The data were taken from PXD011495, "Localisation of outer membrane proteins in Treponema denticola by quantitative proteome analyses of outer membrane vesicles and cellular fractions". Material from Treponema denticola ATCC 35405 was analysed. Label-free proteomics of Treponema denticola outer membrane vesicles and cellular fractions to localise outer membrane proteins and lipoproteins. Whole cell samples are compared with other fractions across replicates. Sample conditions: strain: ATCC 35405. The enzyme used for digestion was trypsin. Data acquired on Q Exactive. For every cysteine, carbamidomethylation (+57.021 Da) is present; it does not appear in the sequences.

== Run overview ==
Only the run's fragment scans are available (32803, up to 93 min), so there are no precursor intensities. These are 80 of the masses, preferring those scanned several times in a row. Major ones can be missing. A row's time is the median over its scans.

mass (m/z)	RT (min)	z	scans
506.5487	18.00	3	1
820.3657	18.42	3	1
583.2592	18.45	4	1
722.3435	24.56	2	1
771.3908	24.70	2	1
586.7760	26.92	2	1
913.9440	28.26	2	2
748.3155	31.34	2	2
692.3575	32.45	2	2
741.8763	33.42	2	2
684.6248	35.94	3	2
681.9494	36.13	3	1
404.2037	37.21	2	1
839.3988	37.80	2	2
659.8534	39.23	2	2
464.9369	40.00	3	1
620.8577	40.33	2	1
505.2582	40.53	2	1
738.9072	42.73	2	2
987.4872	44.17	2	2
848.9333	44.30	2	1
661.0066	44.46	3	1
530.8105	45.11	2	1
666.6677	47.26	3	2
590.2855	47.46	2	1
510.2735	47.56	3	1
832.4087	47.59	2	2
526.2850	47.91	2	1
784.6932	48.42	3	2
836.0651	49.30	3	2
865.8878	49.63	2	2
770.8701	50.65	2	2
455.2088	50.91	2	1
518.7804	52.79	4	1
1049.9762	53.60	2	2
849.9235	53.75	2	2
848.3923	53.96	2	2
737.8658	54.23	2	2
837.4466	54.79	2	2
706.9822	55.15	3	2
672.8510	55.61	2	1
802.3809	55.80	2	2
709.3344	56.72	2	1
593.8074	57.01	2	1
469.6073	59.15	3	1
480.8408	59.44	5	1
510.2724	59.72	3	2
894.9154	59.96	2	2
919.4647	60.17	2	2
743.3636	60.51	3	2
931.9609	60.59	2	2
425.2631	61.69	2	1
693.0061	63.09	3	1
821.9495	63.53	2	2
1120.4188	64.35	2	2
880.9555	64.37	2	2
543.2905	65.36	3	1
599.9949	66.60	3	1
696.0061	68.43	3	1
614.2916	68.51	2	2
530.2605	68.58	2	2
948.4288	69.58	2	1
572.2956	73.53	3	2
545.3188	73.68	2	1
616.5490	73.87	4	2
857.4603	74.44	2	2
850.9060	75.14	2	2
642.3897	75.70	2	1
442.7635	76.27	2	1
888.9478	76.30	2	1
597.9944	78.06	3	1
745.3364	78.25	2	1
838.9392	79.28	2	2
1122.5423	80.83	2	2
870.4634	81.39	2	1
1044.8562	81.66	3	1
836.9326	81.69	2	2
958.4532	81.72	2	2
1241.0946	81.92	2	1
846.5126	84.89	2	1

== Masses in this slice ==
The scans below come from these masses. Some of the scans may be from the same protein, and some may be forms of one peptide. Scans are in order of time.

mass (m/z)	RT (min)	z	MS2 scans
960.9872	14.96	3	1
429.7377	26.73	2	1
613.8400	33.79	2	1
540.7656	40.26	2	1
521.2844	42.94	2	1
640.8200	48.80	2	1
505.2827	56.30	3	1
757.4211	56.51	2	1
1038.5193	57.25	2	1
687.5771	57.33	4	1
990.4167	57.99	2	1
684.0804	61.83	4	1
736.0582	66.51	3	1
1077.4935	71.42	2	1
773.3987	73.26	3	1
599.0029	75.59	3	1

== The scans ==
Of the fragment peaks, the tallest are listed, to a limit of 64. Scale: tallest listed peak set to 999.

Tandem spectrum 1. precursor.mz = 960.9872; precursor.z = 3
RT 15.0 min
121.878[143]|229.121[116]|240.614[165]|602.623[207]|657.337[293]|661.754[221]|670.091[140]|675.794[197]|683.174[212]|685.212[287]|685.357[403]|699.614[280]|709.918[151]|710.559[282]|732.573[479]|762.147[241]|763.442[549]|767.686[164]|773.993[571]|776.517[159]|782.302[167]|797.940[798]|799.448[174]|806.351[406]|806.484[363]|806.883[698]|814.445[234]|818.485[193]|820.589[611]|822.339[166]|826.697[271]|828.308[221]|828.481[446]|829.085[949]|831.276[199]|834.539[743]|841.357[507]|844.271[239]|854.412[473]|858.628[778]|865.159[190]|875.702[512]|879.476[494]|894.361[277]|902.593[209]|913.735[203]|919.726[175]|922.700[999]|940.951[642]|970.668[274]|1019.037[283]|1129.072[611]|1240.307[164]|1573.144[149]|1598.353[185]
Peak assignments: -
Call: no reliable match

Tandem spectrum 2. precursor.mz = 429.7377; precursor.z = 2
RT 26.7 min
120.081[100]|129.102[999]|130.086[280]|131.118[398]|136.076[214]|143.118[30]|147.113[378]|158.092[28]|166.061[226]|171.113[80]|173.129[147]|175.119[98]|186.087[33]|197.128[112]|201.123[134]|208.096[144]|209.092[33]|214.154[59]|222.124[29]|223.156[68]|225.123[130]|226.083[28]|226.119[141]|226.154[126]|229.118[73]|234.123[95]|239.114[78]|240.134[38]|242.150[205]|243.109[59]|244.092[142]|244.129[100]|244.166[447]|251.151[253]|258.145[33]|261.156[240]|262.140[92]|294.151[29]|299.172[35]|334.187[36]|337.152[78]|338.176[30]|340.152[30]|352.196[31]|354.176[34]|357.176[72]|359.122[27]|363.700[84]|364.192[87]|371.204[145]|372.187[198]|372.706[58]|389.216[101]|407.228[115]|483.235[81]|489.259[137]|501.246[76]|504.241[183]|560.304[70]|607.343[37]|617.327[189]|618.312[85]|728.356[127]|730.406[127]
Peak assignments: 147.113 -> y1, 261.156 -> y2, 389.216 -> y3, 504.241 -> y4, 617.327 -> y5, 242.150 -> b2, 129.102 -> y1-18, 130.086 -> y1-17, 244.129 -> y2-17, 371.204 -> y3-18, 372.187 -> y3-17, 728.356 -> y6-17, 364.192 -> y6-18^2, 225.123 -> b2-17, 214.154 -> a2, 357.176 -> internal-QLD
Call: LQLDQNK (90%)
Protein: SIMPL domain-containing protein (TDE_1796, Q73LN0)

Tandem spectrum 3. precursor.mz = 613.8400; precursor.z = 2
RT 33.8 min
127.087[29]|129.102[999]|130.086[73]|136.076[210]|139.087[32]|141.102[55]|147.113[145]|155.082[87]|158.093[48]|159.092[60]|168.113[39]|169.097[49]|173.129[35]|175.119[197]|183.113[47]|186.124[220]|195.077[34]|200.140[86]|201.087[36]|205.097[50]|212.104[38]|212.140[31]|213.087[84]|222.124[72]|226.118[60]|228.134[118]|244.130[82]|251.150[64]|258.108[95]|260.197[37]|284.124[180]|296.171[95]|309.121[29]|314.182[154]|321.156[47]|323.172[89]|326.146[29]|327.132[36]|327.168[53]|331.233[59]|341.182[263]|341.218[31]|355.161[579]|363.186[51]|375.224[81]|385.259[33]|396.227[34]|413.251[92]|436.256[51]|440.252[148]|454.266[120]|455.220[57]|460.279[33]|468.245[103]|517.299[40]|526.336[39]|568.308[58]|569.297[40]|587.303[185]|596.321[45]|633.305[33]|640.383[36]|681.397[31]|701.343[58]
Peak assignments: 375.224 -> y3, 587.303 -> y5, 701.343 -> y6, 186.124 -> b2, 314.182 -> b3, 413.251 -> b4, 526.336 -> b5, 640.383 -> b6, 569.297 -> y5-18, 168.113 -> b2-18, 169.097 -> b2-17, 296.171 -> b3-18, 396.227 -> b4-17, 385.259 -> a4
Call: GKQVINPDKLD (99%)
Protein: Large ribosomal subunit protein bL32 (rpmF, Q73NX7)

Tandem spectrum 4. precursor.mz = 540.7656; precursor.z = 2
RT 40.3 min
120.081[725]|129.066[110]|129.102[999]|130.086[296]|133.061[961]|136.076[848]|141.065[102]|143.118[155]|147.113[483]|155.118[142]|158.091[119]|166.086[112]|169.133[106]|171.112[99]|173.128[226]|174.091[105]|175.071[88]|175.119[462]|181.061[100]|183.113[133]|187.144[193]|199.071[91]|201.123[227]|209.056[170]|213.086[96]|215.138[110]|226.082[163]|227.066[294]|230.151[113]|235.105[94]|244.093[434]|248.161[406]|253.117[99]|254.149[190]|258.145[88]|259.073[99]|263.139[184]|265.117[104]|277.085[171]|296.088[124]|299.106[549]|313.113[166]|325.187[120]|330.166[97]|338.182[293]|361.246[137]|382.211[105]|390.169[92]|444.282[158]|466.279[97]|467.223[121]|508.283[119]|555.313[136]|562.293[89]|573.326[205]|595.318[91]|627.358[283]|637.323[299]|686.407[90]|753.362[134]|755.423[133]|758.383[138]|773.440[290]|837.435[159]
Peak assignments: 147.113 -> y1, 248.161 -> y2, 361.246 -> y3, 508.283 -> y4, 637.323 -> y5, 837.435 -> y7, 244.093 -> b2, 129.102 -> y1-18, 130.086 -> y1-17, 230.151 -> y2-18, 444.282 -> y4-64, 573.326 -> y5-64, 686.407 -> y6-64, 773.440 -> y7-64, 226.082 -> b2-18, 227.066 -> b2-17, 313.113 -> b3-18, 330.166 -> internal-SIE, 390.169 -> internal-IEM(ox)
Call: DQSIEM(ox)LTK (99%)
Protein: Iron compound ABC transporter, periplasmic iron compound-binding protein, putative (TDE_0758, Q73PN9)

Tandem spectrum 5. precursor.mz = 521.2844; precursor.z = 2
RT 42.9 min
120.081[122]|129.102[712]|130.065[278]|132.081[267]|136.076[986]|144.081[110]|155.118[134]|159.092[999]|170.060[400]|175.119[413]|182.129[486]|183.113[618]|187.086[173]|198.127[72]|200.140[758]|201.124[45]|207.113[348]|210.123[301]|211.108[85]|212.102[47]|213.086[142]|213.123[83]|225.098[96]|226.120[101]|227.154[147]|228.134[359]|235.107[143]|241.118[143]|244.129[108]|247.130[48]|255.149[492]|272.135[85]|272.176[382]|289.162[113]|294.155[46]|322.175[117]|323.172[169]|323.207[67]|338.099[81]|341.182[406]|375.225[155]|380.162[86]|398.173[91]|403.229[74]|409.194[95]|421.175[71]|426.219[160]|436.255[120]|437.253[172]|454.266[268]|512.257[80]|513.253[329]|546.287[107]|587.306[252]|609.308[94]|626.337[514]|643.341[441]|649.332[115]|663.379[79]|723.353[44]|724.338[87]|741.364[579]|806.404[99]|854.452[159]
Compared with scan 3, the neutral mass is about 185.11 Da lighter. The peaks in common include that scan's y3 and y5. Shifted by that mass: that scan's b4 to 228.134 (b2 here).
Peak assignments: 247.130 -> y2, 375.225 -> y3, 587.306 -> y5, 294.155 -> y5^2, 228.134 -> b2, 210.123 -> b2-18, 211.108 -> b2-17, 323.207 -> b3-18, 437.253 -> b4-18, 649.332 -> b6-18, 200.140 -> a2
Call: QVINPDKLD (98%)
Protein: Large ribosomal subunit protein bL32 (rpmF, Q73NX7)

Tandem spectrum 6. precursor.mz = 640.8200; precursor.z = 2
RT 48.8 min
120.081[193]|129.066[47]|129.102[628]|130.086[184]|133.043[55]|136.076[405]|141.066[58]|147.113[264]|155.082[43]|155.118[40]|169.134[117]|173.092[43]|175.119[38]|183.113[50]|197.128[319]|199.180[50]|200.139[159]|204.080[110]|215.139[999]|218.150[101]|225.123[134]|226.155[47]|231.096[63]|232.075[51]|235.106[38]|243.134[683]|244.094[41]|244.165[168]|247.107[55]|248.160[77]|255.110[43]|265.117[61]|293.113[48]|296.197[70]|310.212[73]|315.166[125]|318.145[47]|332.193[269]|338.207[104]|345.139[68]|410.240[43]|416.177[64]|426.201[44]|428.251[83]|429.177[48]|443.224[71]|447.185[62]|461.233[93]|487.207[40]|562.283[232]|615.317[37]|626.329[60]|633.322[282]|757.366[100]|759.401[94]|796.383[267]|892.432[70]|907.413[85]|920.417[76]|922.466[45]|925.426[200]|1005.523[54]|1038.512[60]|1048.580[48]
Peak assignments: 147.113 -> y1, 218.150 -> y2, 332.193 -> y3, 461.233 -> y4, 562.283 -> y5, 633.322 -> y6, 796.383 -> y7, 925.426 -> y8, 1038.512 -> y9, 243.134 -> b2, 129.102 -> y1-18, 130.086 -> y1-17, 200.139 -> y2-18, 315.166 -> y3-17, 443.224 -> y4-18, 907.413 -> y8-18, 225.123 -> b2-18, 338.207 -> b3-18, 215.139 -> a2, 155.082 -> internal-AT-18, 173.092 -> internal-AT, 231.096 -> internal-TE, 235.106 -> internal-YA, 244.094 -> internal-EN, 265.117 -> internal-EY-28, 293.113 -> internal-EY, 345.139 -> internal-TEN, 416.177 -> internal-ATEN, 136.076 -> Imm-Y
Call: ELIEYATENAK (99%)
Protein: SIMPL domain-containing protein (TDE_1796, Q73LN0)

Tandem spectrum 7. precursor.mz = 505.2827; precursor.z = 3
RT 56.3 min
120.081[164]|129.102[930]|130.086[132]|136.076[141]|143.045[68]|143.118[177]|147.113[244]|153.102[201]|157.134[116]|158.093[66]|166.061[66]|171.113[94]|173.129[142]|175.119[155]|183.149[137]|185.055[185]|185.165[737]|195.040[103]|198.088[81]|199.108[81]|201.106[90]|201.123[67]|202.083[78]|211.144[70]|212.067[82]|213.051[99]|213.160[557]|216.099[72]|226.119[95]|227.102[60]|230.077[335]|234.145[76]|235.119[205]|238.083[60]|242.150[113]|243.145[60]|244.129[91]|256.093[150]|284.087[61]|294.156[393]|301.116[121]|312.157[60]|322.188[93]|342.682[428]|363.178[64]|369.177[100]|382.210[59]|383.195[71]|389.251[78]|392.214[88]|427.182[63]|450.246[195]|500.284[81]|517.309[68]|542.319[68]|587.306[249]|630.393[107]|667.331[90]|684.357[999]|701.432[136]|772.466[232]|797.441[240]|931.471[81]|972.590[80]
Peak assignments: 147.113 -> y1, 389.251 -> y3, 517.309 -> y4, 630.393 -> y5, 701.432 -> y6, 772.466 -> y7, 972.590 -> y9, 230.077 -> b2, 301.116 -> b3, 684.357 -> b13^2, 129.102 -> y1-18, 130.086 -> y1-17, 500.284 -> y4-17, 542.319 -> y10-17^2, 212.067 -> b2-18, 213.051 -> b2-17, 284.087 -> b3-17, 202.083 -> a2
Call: DNALQSIAALQNKK (99%)
Protein: Iron compound ABC transporter, periplasmic iron compound-binding protein, putative (TDE_0758, Q73PN9)

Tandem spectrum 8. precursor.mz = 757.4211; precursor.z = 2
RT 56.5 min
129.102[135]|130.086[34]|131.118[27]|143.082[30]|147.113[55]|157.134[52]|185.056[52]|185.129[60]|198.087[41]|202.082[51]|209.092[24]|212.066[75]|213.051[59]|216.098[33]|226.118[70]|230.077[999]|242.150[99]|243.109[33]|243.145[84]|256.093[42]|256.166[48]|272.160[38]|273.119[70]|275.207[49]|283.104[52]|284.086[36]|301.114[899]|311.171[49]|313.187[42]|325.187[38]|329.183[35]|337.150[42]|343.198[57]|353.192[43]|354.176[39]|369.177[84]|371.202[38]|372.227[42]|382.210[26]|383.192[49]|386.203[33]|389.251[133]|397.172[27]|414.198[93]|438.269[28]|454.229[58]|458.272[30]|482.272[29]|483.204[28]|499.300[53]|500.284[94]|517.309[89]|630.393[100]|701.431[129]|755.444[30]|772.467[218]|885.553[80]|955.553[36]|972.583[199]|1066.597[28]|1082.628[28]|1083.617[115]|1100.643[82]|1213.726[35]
The same neutral mass as scan 7, in a different charge state and at about the same time. Recurring here: scan 7's b3, y1, y3, y4, y5, y6, y7 and y9.
Peak assignments: 147.113 -> y1, 275.207 -> y2, 389.251 -> y3, 517.309 -> y4, 630.393 -> y5, 701.431 -> y6, 772.467 -> y7, 885.553 -> y8, 972.583 -> y9, 1100.643 -> y10, 1213.726 -> y11, 230.077 -> b2, 301.114 -> b3, 414.198 -> b4, 129.102 -> y1-18, 130.086 -> y1-17, 372.227 -> y3-17, 499.300 -> y4-18, 500.284 -> y4-17, 755.444 -> y7-17, 955.553 -> y9-17, 1082.628 -> y10-18, 1083.617 -> y10-17, 212.066 -> b2-18, 213.051 -> b2-17, 283.104 -> b3-18, 284.086 -> b3-17, 397.172 -> b4-17, 202.082 -> a2, 273.119 -> a3, 386.203 -> a4, 143.082 -> internal-AA, 157.134 -> internal-AL-28, 185.129 -> internal-AL, 198.087 -> internal-QS-18, 216.098 -> internal-QS, 242.150 -> internal-LQ, 243.109 -> internal-QN, 243.145 -> internal-NK, 256.166 -> internal-IAA, 272.160 -> internal-SIA, 311.171 -> internal-LQS-18, 313.187 -> internal-ALQ, 329.183 -> internal-LQS, 343.198 -> internal-SIAA, 371.202 -> internal-QNK
Call: DNALQSIAALQNKK (99%)
Protein: Iron compound ABC transporter, periplasmic iron compound-binding protein, putative (TDE_0758, Q73PN9)

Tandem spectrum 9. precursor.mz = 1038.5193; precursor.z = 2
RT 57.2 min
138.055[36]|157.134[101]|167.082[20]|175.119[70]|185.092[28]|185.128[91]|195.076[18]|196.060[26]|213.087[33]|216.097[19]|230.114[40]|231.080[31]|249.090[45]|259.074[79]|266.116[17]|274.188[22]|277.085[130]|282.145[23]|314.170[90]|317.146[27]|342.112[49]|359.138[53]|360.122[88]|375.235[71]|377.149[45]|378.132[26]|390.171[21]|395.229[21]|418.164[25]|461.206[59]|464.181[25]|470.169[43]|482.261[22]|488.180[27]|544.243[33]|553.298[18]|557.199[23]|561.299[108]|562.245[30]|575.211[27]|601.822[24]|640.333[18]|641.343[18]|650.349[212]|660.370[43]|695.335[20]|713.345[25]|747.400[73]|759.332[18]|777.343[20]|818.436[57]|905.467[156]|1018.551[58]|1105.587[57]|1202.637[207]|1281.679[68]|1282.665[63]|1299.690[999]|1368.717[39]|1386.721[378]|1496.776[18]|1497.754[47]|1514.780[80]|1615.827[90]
Peak assignments: -
Call: no reliable match

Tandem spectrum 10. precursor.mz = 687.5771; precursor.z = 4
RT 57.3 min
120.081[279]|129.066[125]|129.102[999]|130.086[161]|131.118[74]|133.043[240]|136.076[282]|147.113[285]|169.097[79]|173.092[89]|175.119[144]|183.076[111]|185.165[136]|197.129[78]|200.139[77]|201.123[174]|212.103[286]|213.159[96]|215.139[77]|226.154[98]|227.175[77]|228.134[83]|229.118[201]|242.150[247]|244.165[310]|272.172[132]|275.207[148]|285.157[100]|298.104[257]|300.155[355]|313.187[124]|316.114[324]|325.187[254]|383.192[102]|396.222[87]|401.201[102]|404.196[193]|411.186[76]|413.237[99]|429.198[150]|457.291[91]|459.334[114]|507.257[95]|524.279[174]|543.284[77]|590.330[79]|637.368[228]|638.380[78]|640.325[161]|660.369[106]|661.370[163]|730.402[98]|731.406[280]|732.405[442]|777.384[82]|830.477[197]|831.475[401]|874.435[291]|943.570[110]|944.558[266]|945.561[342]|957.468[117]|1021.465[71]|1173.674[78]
Peak assignments: 147.113 -> y1, 244.165 -> y2, 404.196 -> y3, 640.325 -> y5, 777.384 -> y6, 874.435 -> y7, 1021.465 -> y8, 242.150 -> b2, 313.187 -> b3, 524.279 -> b5, 637.368 -> b6, 129.102 -> y1-18, 130.086 -> y1-17, 226.154 -> y2-18, 957.468 -> y8-64, 507.257 -> b5-17, 285.157 -> internal-GNL, 325.187 -> internal-PNL, 396.222 -> internal-APNL, 133.043 -> Imm-C(cam)
Call: LQAPNLVECSGCGNLIM(ox)PHHVCPK (90%)
Protein: Large ribosomal subunit protein bL32 (rpmF, Q73NX7)

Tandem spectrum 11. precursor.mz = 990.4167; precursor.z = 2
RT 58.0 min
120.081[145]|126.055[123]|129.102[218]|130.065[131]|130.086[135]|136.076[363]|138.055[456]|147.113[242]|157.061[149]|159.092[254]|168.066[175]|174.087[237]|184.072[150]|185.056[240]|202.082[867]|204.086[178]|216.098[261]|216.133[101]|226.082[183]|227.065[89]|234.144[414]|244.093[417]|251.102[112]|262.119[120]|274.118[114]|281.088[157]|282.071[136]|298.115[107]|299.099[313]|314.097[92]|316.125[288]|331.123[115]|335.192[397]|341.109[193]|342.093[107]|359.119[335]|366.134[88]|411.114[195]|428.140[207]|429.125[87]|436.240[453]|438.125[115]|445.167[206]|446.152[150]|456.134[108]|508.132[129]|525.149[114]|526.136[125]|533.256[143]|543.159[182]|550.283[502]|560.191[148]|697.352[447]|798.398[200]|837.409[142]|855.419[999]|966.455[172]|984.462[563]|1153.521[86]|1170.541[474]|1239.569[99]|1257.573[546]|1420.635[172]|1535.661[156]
Peak assignments: 147.113 -> y1, 234.144 -> y2, 335.192 -> y3, 436.240 -> y4, 550.283 -> y5, 697.352 -> y6, 798.398 -> y7, 855.419 -> y8, 984.462 -> y9, 1170.541 -> y10, 1257.573 -> y11, 1420.635 -> y12, 1535.661 -> y13, 202.082 -> b2, 316.125 -> b3, 445.167 -> b4, 560.191 -> b5, 129.102 -> y1-18, 130.086 -> y1-17, 216.133 -> y2-18, 533.256 -> y5-17, 837.409 -> y8-18, 966.455 -> y9-18, 1153.521 -> y10-17, 1239.569 -> y11-18, 184.072 -> b2-18, 185.056 -> b2-17, 298.115 -> b3-18, 299.099 -> b3-17, 428.140 -> b4-17, 174.087 -> a2, 216.098 -> internal-NT, 226.082 -> internal-NE-18, 244.093 -> internal-NE, 251.102 -> internal-YS, 262.119 -> internal-FN, 274.118 -> internal-SW, 331.123 -> internal-SNE, 341.109 -> internal-NED-18, 359.119 -> internal-NED, 446.152 -> internal-SNED, 120.081 -> Imm-F, 136.076 -> Imm-Y, 159.092 -> Imm-W
Call: NSNEDYSWEGTFNTTSK (99%)
Protein: SIMPL domain-containing protein (TDE_1796, Q73LN0)

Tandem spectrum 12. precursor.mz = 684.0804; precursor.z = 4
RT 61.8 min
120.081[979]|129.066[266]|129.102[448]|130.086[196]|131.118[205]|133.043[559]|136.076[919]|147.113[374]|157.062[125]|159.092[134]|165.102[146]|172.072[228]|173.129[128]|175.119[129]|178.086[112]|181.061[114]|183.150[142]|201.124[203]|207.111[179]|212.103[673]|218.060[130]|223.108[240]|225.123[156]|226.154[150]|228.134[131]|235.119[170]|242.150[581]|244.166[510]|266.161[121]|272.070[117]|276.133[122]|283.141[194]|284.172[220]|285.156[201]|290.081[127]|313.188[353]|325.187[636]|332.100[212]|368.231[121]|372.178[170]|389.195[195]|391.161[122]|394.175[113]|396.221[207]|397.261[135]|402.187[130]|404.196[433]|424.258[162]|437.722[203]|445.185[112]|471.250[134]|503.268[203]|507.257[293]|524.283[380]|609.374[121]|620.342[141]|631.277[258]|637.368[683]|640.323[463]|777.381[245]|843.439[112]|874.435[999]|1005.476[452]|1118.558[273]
Peak assignments: 147.113 -> y1, 244.166 -> y2, 404.196 -> y3, 503.268 -> y4, 640.323 -> y5, 777.381 -> y6, 389.195 -> y6^2, 874.435 -> y7, 437.722 -> y7^2, 1005.476 -> y8, 1118.558 -> y9, 242.150 -> b2, 313.188 -> b3, 524.283 -> b5, 637.368 -> b6, 129.102 -> y1-18, 130.086 -> y1-17, 226.154 -> y2-18, 225.123 -> b2-17, 507.257 -> b5-17, 620.342 -> b6-17, 609.374 -> a6, 172.072 -> internal-GN, 212.103 -> internal-PN, 218.060 -> internal-GC, 228.134 -> internal-NL, 235.119 -> internal-PH, 272.070 -> internal-EC-18, 283.141 -> internal-APN, 285.156 -> internal-GNL, 290.081 -> internal-EC, 325.187 -> internal-PNL, 332.100 -> internal-CGN, 372.178 -> internal-PHH, 396.221 -> internal-APNL, 424.258 -> internal-PNLV, 445.185 -> internal-CGNL, 471.250 -> internal-PHHV, 631.277 -> internal-PHHVC, 133.043 -> Imm-C(cam)
Call: LQAPNLVECSGCGNLIMPHHVCPK as its M+2 isotope (98%)
Protein: Large ribosomal subunit protein bL32 (rpmF, Q73NX7)

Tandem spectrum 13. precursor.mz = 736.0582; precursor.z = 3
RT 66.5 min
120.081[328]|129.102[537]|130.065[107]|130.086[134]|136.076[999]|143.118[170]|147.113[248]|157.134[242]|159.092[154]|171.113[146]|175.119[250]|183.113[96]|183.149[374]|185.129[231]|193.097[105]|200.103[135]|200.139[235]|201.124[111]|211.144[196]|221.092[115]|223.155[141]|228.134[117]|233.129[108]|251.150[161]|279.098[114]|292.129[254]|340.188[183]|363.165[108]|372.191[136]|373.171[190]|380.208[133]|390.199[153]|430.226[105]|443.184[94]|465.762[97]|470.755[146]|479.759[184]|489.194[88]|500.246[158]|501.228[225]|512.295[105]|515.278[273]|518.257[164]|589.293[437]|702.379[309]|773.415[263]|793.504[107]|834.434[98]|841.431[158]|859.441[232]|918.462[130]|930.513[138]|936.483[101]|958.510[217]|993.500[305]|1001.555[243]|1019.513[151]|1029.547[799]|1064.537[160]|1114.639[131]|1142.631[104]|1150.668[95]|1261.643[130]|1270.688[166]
Peak assignments: -
Call: unidentified

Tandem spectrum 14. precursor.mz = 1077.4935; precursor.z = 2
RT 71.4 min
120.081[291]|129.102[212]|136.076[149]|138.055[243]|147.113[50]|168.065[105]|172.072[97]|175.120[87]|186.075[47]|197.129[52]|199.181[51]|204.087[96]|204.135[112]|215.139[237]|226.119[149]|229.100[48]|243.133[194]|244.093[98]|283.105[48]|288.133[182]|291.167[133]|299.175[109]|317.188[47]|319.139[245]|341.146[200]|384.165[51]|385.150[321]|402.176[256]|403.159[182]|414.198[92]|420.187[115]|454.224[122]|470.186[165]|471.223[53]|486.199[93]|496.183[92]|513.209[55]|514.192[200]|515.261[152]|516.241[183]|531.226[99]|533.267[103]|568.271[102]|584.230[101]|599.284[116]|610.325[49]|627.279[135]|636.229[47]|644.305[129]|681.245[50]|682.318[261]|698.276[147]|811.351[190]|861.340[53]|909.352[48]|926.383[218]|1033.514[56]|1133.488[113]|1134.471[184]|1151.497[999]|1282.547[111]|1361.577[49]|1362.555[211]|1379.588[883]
Peak assignments: 147.113 -> y1, 204.135 -> y2, 291.167 -> y3, 454.224 -> y4, 568.271 -> y5, 682.318 -> y6, 811.351 -> y7, 926.383 -> y8, 1151.497 -> y10, 1282.547 -> y11, 1379.588 -> y12, 243.133 -> b2, 414.198 -> b4, 129.102 -> y1-18, 909.352 -> y8-17, 1133.488 -> y10-18, 1134.471 -> y10-17, 1361.577 -> y12-18, 1362.555 -> y12-17, 644.305 -> b6-18, 215.139 -> a2, 172.072 -> internal-NG, 226.119 -> internal-PQ, 229.100 -> internal-PM, 244.093 -> internal-EN, 319.139 -> internal-NGF, 341.146 -> internal-PQD, 420.187 -> internal-NGFT, 470.186 -> internal-PQDE, 584.230 -> internal-PQDEN, 698.276 -> internal-PMPQDE, 120.081 -> Imm-F, 136.076 -> Imm-Y
Call: LENGFTIPMPQDENNYSGK (99%)
Protein: HicB family protein (TDE_0481, Q73QG2)

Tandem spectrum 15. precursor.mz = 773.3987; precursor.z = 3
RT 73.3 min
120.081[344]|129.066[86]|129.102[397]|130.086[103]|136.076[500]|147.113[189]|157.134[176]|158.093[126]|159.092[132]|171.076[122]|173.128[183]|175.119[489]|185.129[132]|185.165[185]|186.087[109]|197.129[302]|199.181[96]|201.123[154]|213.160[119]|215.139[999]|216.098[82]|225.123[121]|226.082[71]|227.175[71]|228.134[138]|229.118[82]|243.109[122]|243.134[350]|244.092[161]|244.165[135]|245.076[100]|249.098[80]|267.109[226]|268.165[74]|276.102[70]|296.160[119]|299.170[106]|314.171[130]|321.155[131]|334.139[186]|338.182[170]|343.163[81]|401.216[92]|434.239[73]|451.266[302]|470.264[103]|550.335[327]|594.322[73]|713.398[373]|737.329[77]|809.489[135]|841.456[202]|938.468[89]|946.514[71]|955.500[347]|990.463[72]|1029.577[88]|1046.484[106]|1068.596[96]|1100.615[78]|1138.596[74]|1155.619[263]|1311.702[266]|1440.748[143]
Peak assignments: 175.119 -> y1, 338.182 -> y2, 451.266 -> y3, 550.335 -> y4, 713.398 -> y5, 841.456 -> y6, 955.500 -> y7, 1155.619 -> y9, 1311.702 -> y11, 1440.748 -> y12, 243.134 -> b2, 314.171 -> b3, 158.093 -> y1-17, 321.155 -> y2-17, 434.239 -> y3-17, 938.468 -> y7-17, 1138.596 -> y9-17, 225.123 -> b2-18, 296.160 -> b3-18, 594.322 -> b6-18, 1046.484 -> b10-18, 215.139 -> a2, 157.134 -> internal-LA-28, 173.128 -> internal-SL-28, 185.129 -> internal-LA, 185.165 -> internal-VL-28, 186.087 -> internal-NA, 201.123 -> internal-SL, 213.160 -> internal-VL, 228.134 -> internal-LN, 243.109 -> internal-NQ, 249.098 -> internal-EH-18, 267.109 -> internal-EH, 299.170 -> internal-ALN, 136.076 -> Imm-Y
Call: ELALNAEHEGVSLNQYVLYR (99%)
Protein: HicB family protein (TDE_0481, Q73QG2)

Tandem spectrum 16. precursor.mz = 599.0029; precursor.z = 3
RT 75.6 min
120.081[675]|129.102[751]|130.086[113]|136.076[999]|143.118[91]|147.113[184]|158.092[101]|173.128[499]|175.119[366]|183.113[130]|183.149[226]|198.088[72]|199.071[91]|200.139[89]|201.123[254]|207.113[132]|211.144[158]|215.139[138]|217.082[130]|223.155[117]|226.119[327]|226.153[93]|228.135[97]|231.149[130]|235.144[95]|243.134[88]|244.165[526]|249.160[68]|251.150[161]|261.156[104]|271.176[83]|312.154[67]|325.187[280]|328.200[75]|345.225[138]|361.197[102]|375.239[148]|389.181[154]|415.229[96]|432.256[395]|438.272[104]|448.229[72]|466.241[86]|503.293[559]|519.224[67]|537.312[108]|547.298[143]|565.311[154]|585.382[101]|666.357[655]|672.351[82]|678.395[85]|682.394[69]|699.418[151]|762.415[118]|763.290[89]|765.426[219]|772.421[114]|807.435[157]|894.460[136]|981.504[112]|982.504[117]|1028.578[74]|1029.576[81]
Peak assignments: 175.119 -> y1, 345.225 -> y3, 432.256 -> y4, 503.293 -> y5, 666.357 -> y6, 765.426 -> y7, 894.460 -> y8, 981.504 -> y9, 375.239 -> b3, 585.382 -> b5, 699.418 -> b6, 1028.578 -> b9, 158.092 -> y1-17, 271.176 -> y2-17, 328.200 -> y3-17, 415.229 -> y4-17, 211.144 -> b2-17, 228.135 -> b4-17^2, 682.394 -> b6-17, 173.128 -> internal-LS-28, 183.113 -> internal-LS-18, 199.071 -> internal-SE-18, 201.123 -> internal-LS, 217.082 -> internal-SE, 325.187 -> internal-PIN, 438.272 -> internal-PINL, 120.081 -> Imm-F, 136.076 -> Imm-Y, 982.504 -> y9 13C, 1029.576 -> b9 13C
Call: KVFPINLSEVYASGIR as its M+2 isotope (99%)
Protein: Iron compound ABC transporter, periplasmic iron compound-binding protein, putative (TDE_0758, Q73PN9)

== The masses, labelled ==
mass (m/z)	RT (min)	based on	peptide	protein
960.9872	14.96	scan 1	not assigned	-
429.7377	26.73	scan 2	LQLDQNK	SIMPL domain-containing protein (Q73LN0)
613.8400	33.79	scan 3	GKQVINPDKLD	rpmF
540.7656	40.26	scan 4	DQSIEM(ox)LTK	Iron compound ABC transporter, periplasmic iron compound-binding protein, putative (Q73PN9)
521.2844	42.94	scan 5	QVINPDKLD	rpmF
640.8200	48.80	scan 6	ELIEYATENAK	SIMPL domain-containing protein (Q73LN0)
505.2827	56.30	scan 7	DNALQSIAALQNKK	Iron compound ABC transporter, periplasmic iron compound-binding protein, putative (Q73PN9)
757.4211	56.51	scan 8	DNALQSIAALQNKK	Iron compound ABC transporter, periplasmic iron compound-binding protein, putative (Q73PN9)
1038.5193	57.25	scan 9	not assigned	-
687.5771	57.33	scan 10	LQAPNLVECSGCGNLIM(ox)PHHVCPK	rpmF
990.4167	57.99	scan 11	NSNEDYSWEGTFNTTSK	SIMPL domain-containing protein (Q73LN0)
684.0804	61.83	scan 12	LQAPNLVECSGCGNLIMPHHVCPK as its M+2 isotope	rpmF
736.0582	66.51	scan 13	not assigned	-
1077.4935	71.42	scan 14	LENGFTIPMPQDENNYSGK	HicB family protein (Q73QG2)
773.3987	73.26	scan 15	ELALNAEHEGVSLNQYVLYR	HicB family protein (Q73QG2)
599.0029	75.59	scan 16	KVFPINLSEVYASGIR as its M+2 isotope	Iron compound ABC transporter, periplasmic iron compound-binding protein, putative (Q73PN9)

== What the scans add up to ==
- Scans 2, 6 and 11: 3 peptides of SIMPL domain-containing protein (TDE_1796, Q73LN0). These scans cover residues 77-83, 177-187 and 218-234 of its 249 residues.
- Scans 3, 5, 10 and 12: 3 peptides of Large ribosomal subunit protein bL32 (rpmF, Q73NX7). These scans cover residues 23-46 and 52-62 of its 62 residues.
- Scans 4, 7, 8 and 16: 3 peptides of Iron compound ABC transporter, periplasmic iron compound-binding protein, putative (TDE_0758, Q73PN9). These scans cover residues 278-315 of its 331 residues.
- Scans 14 and 15: 2 peptides of HicB family protein (TDE_0481, Q73QG2). These scans cover residues 62-80 and 92-111 of its 113 residues.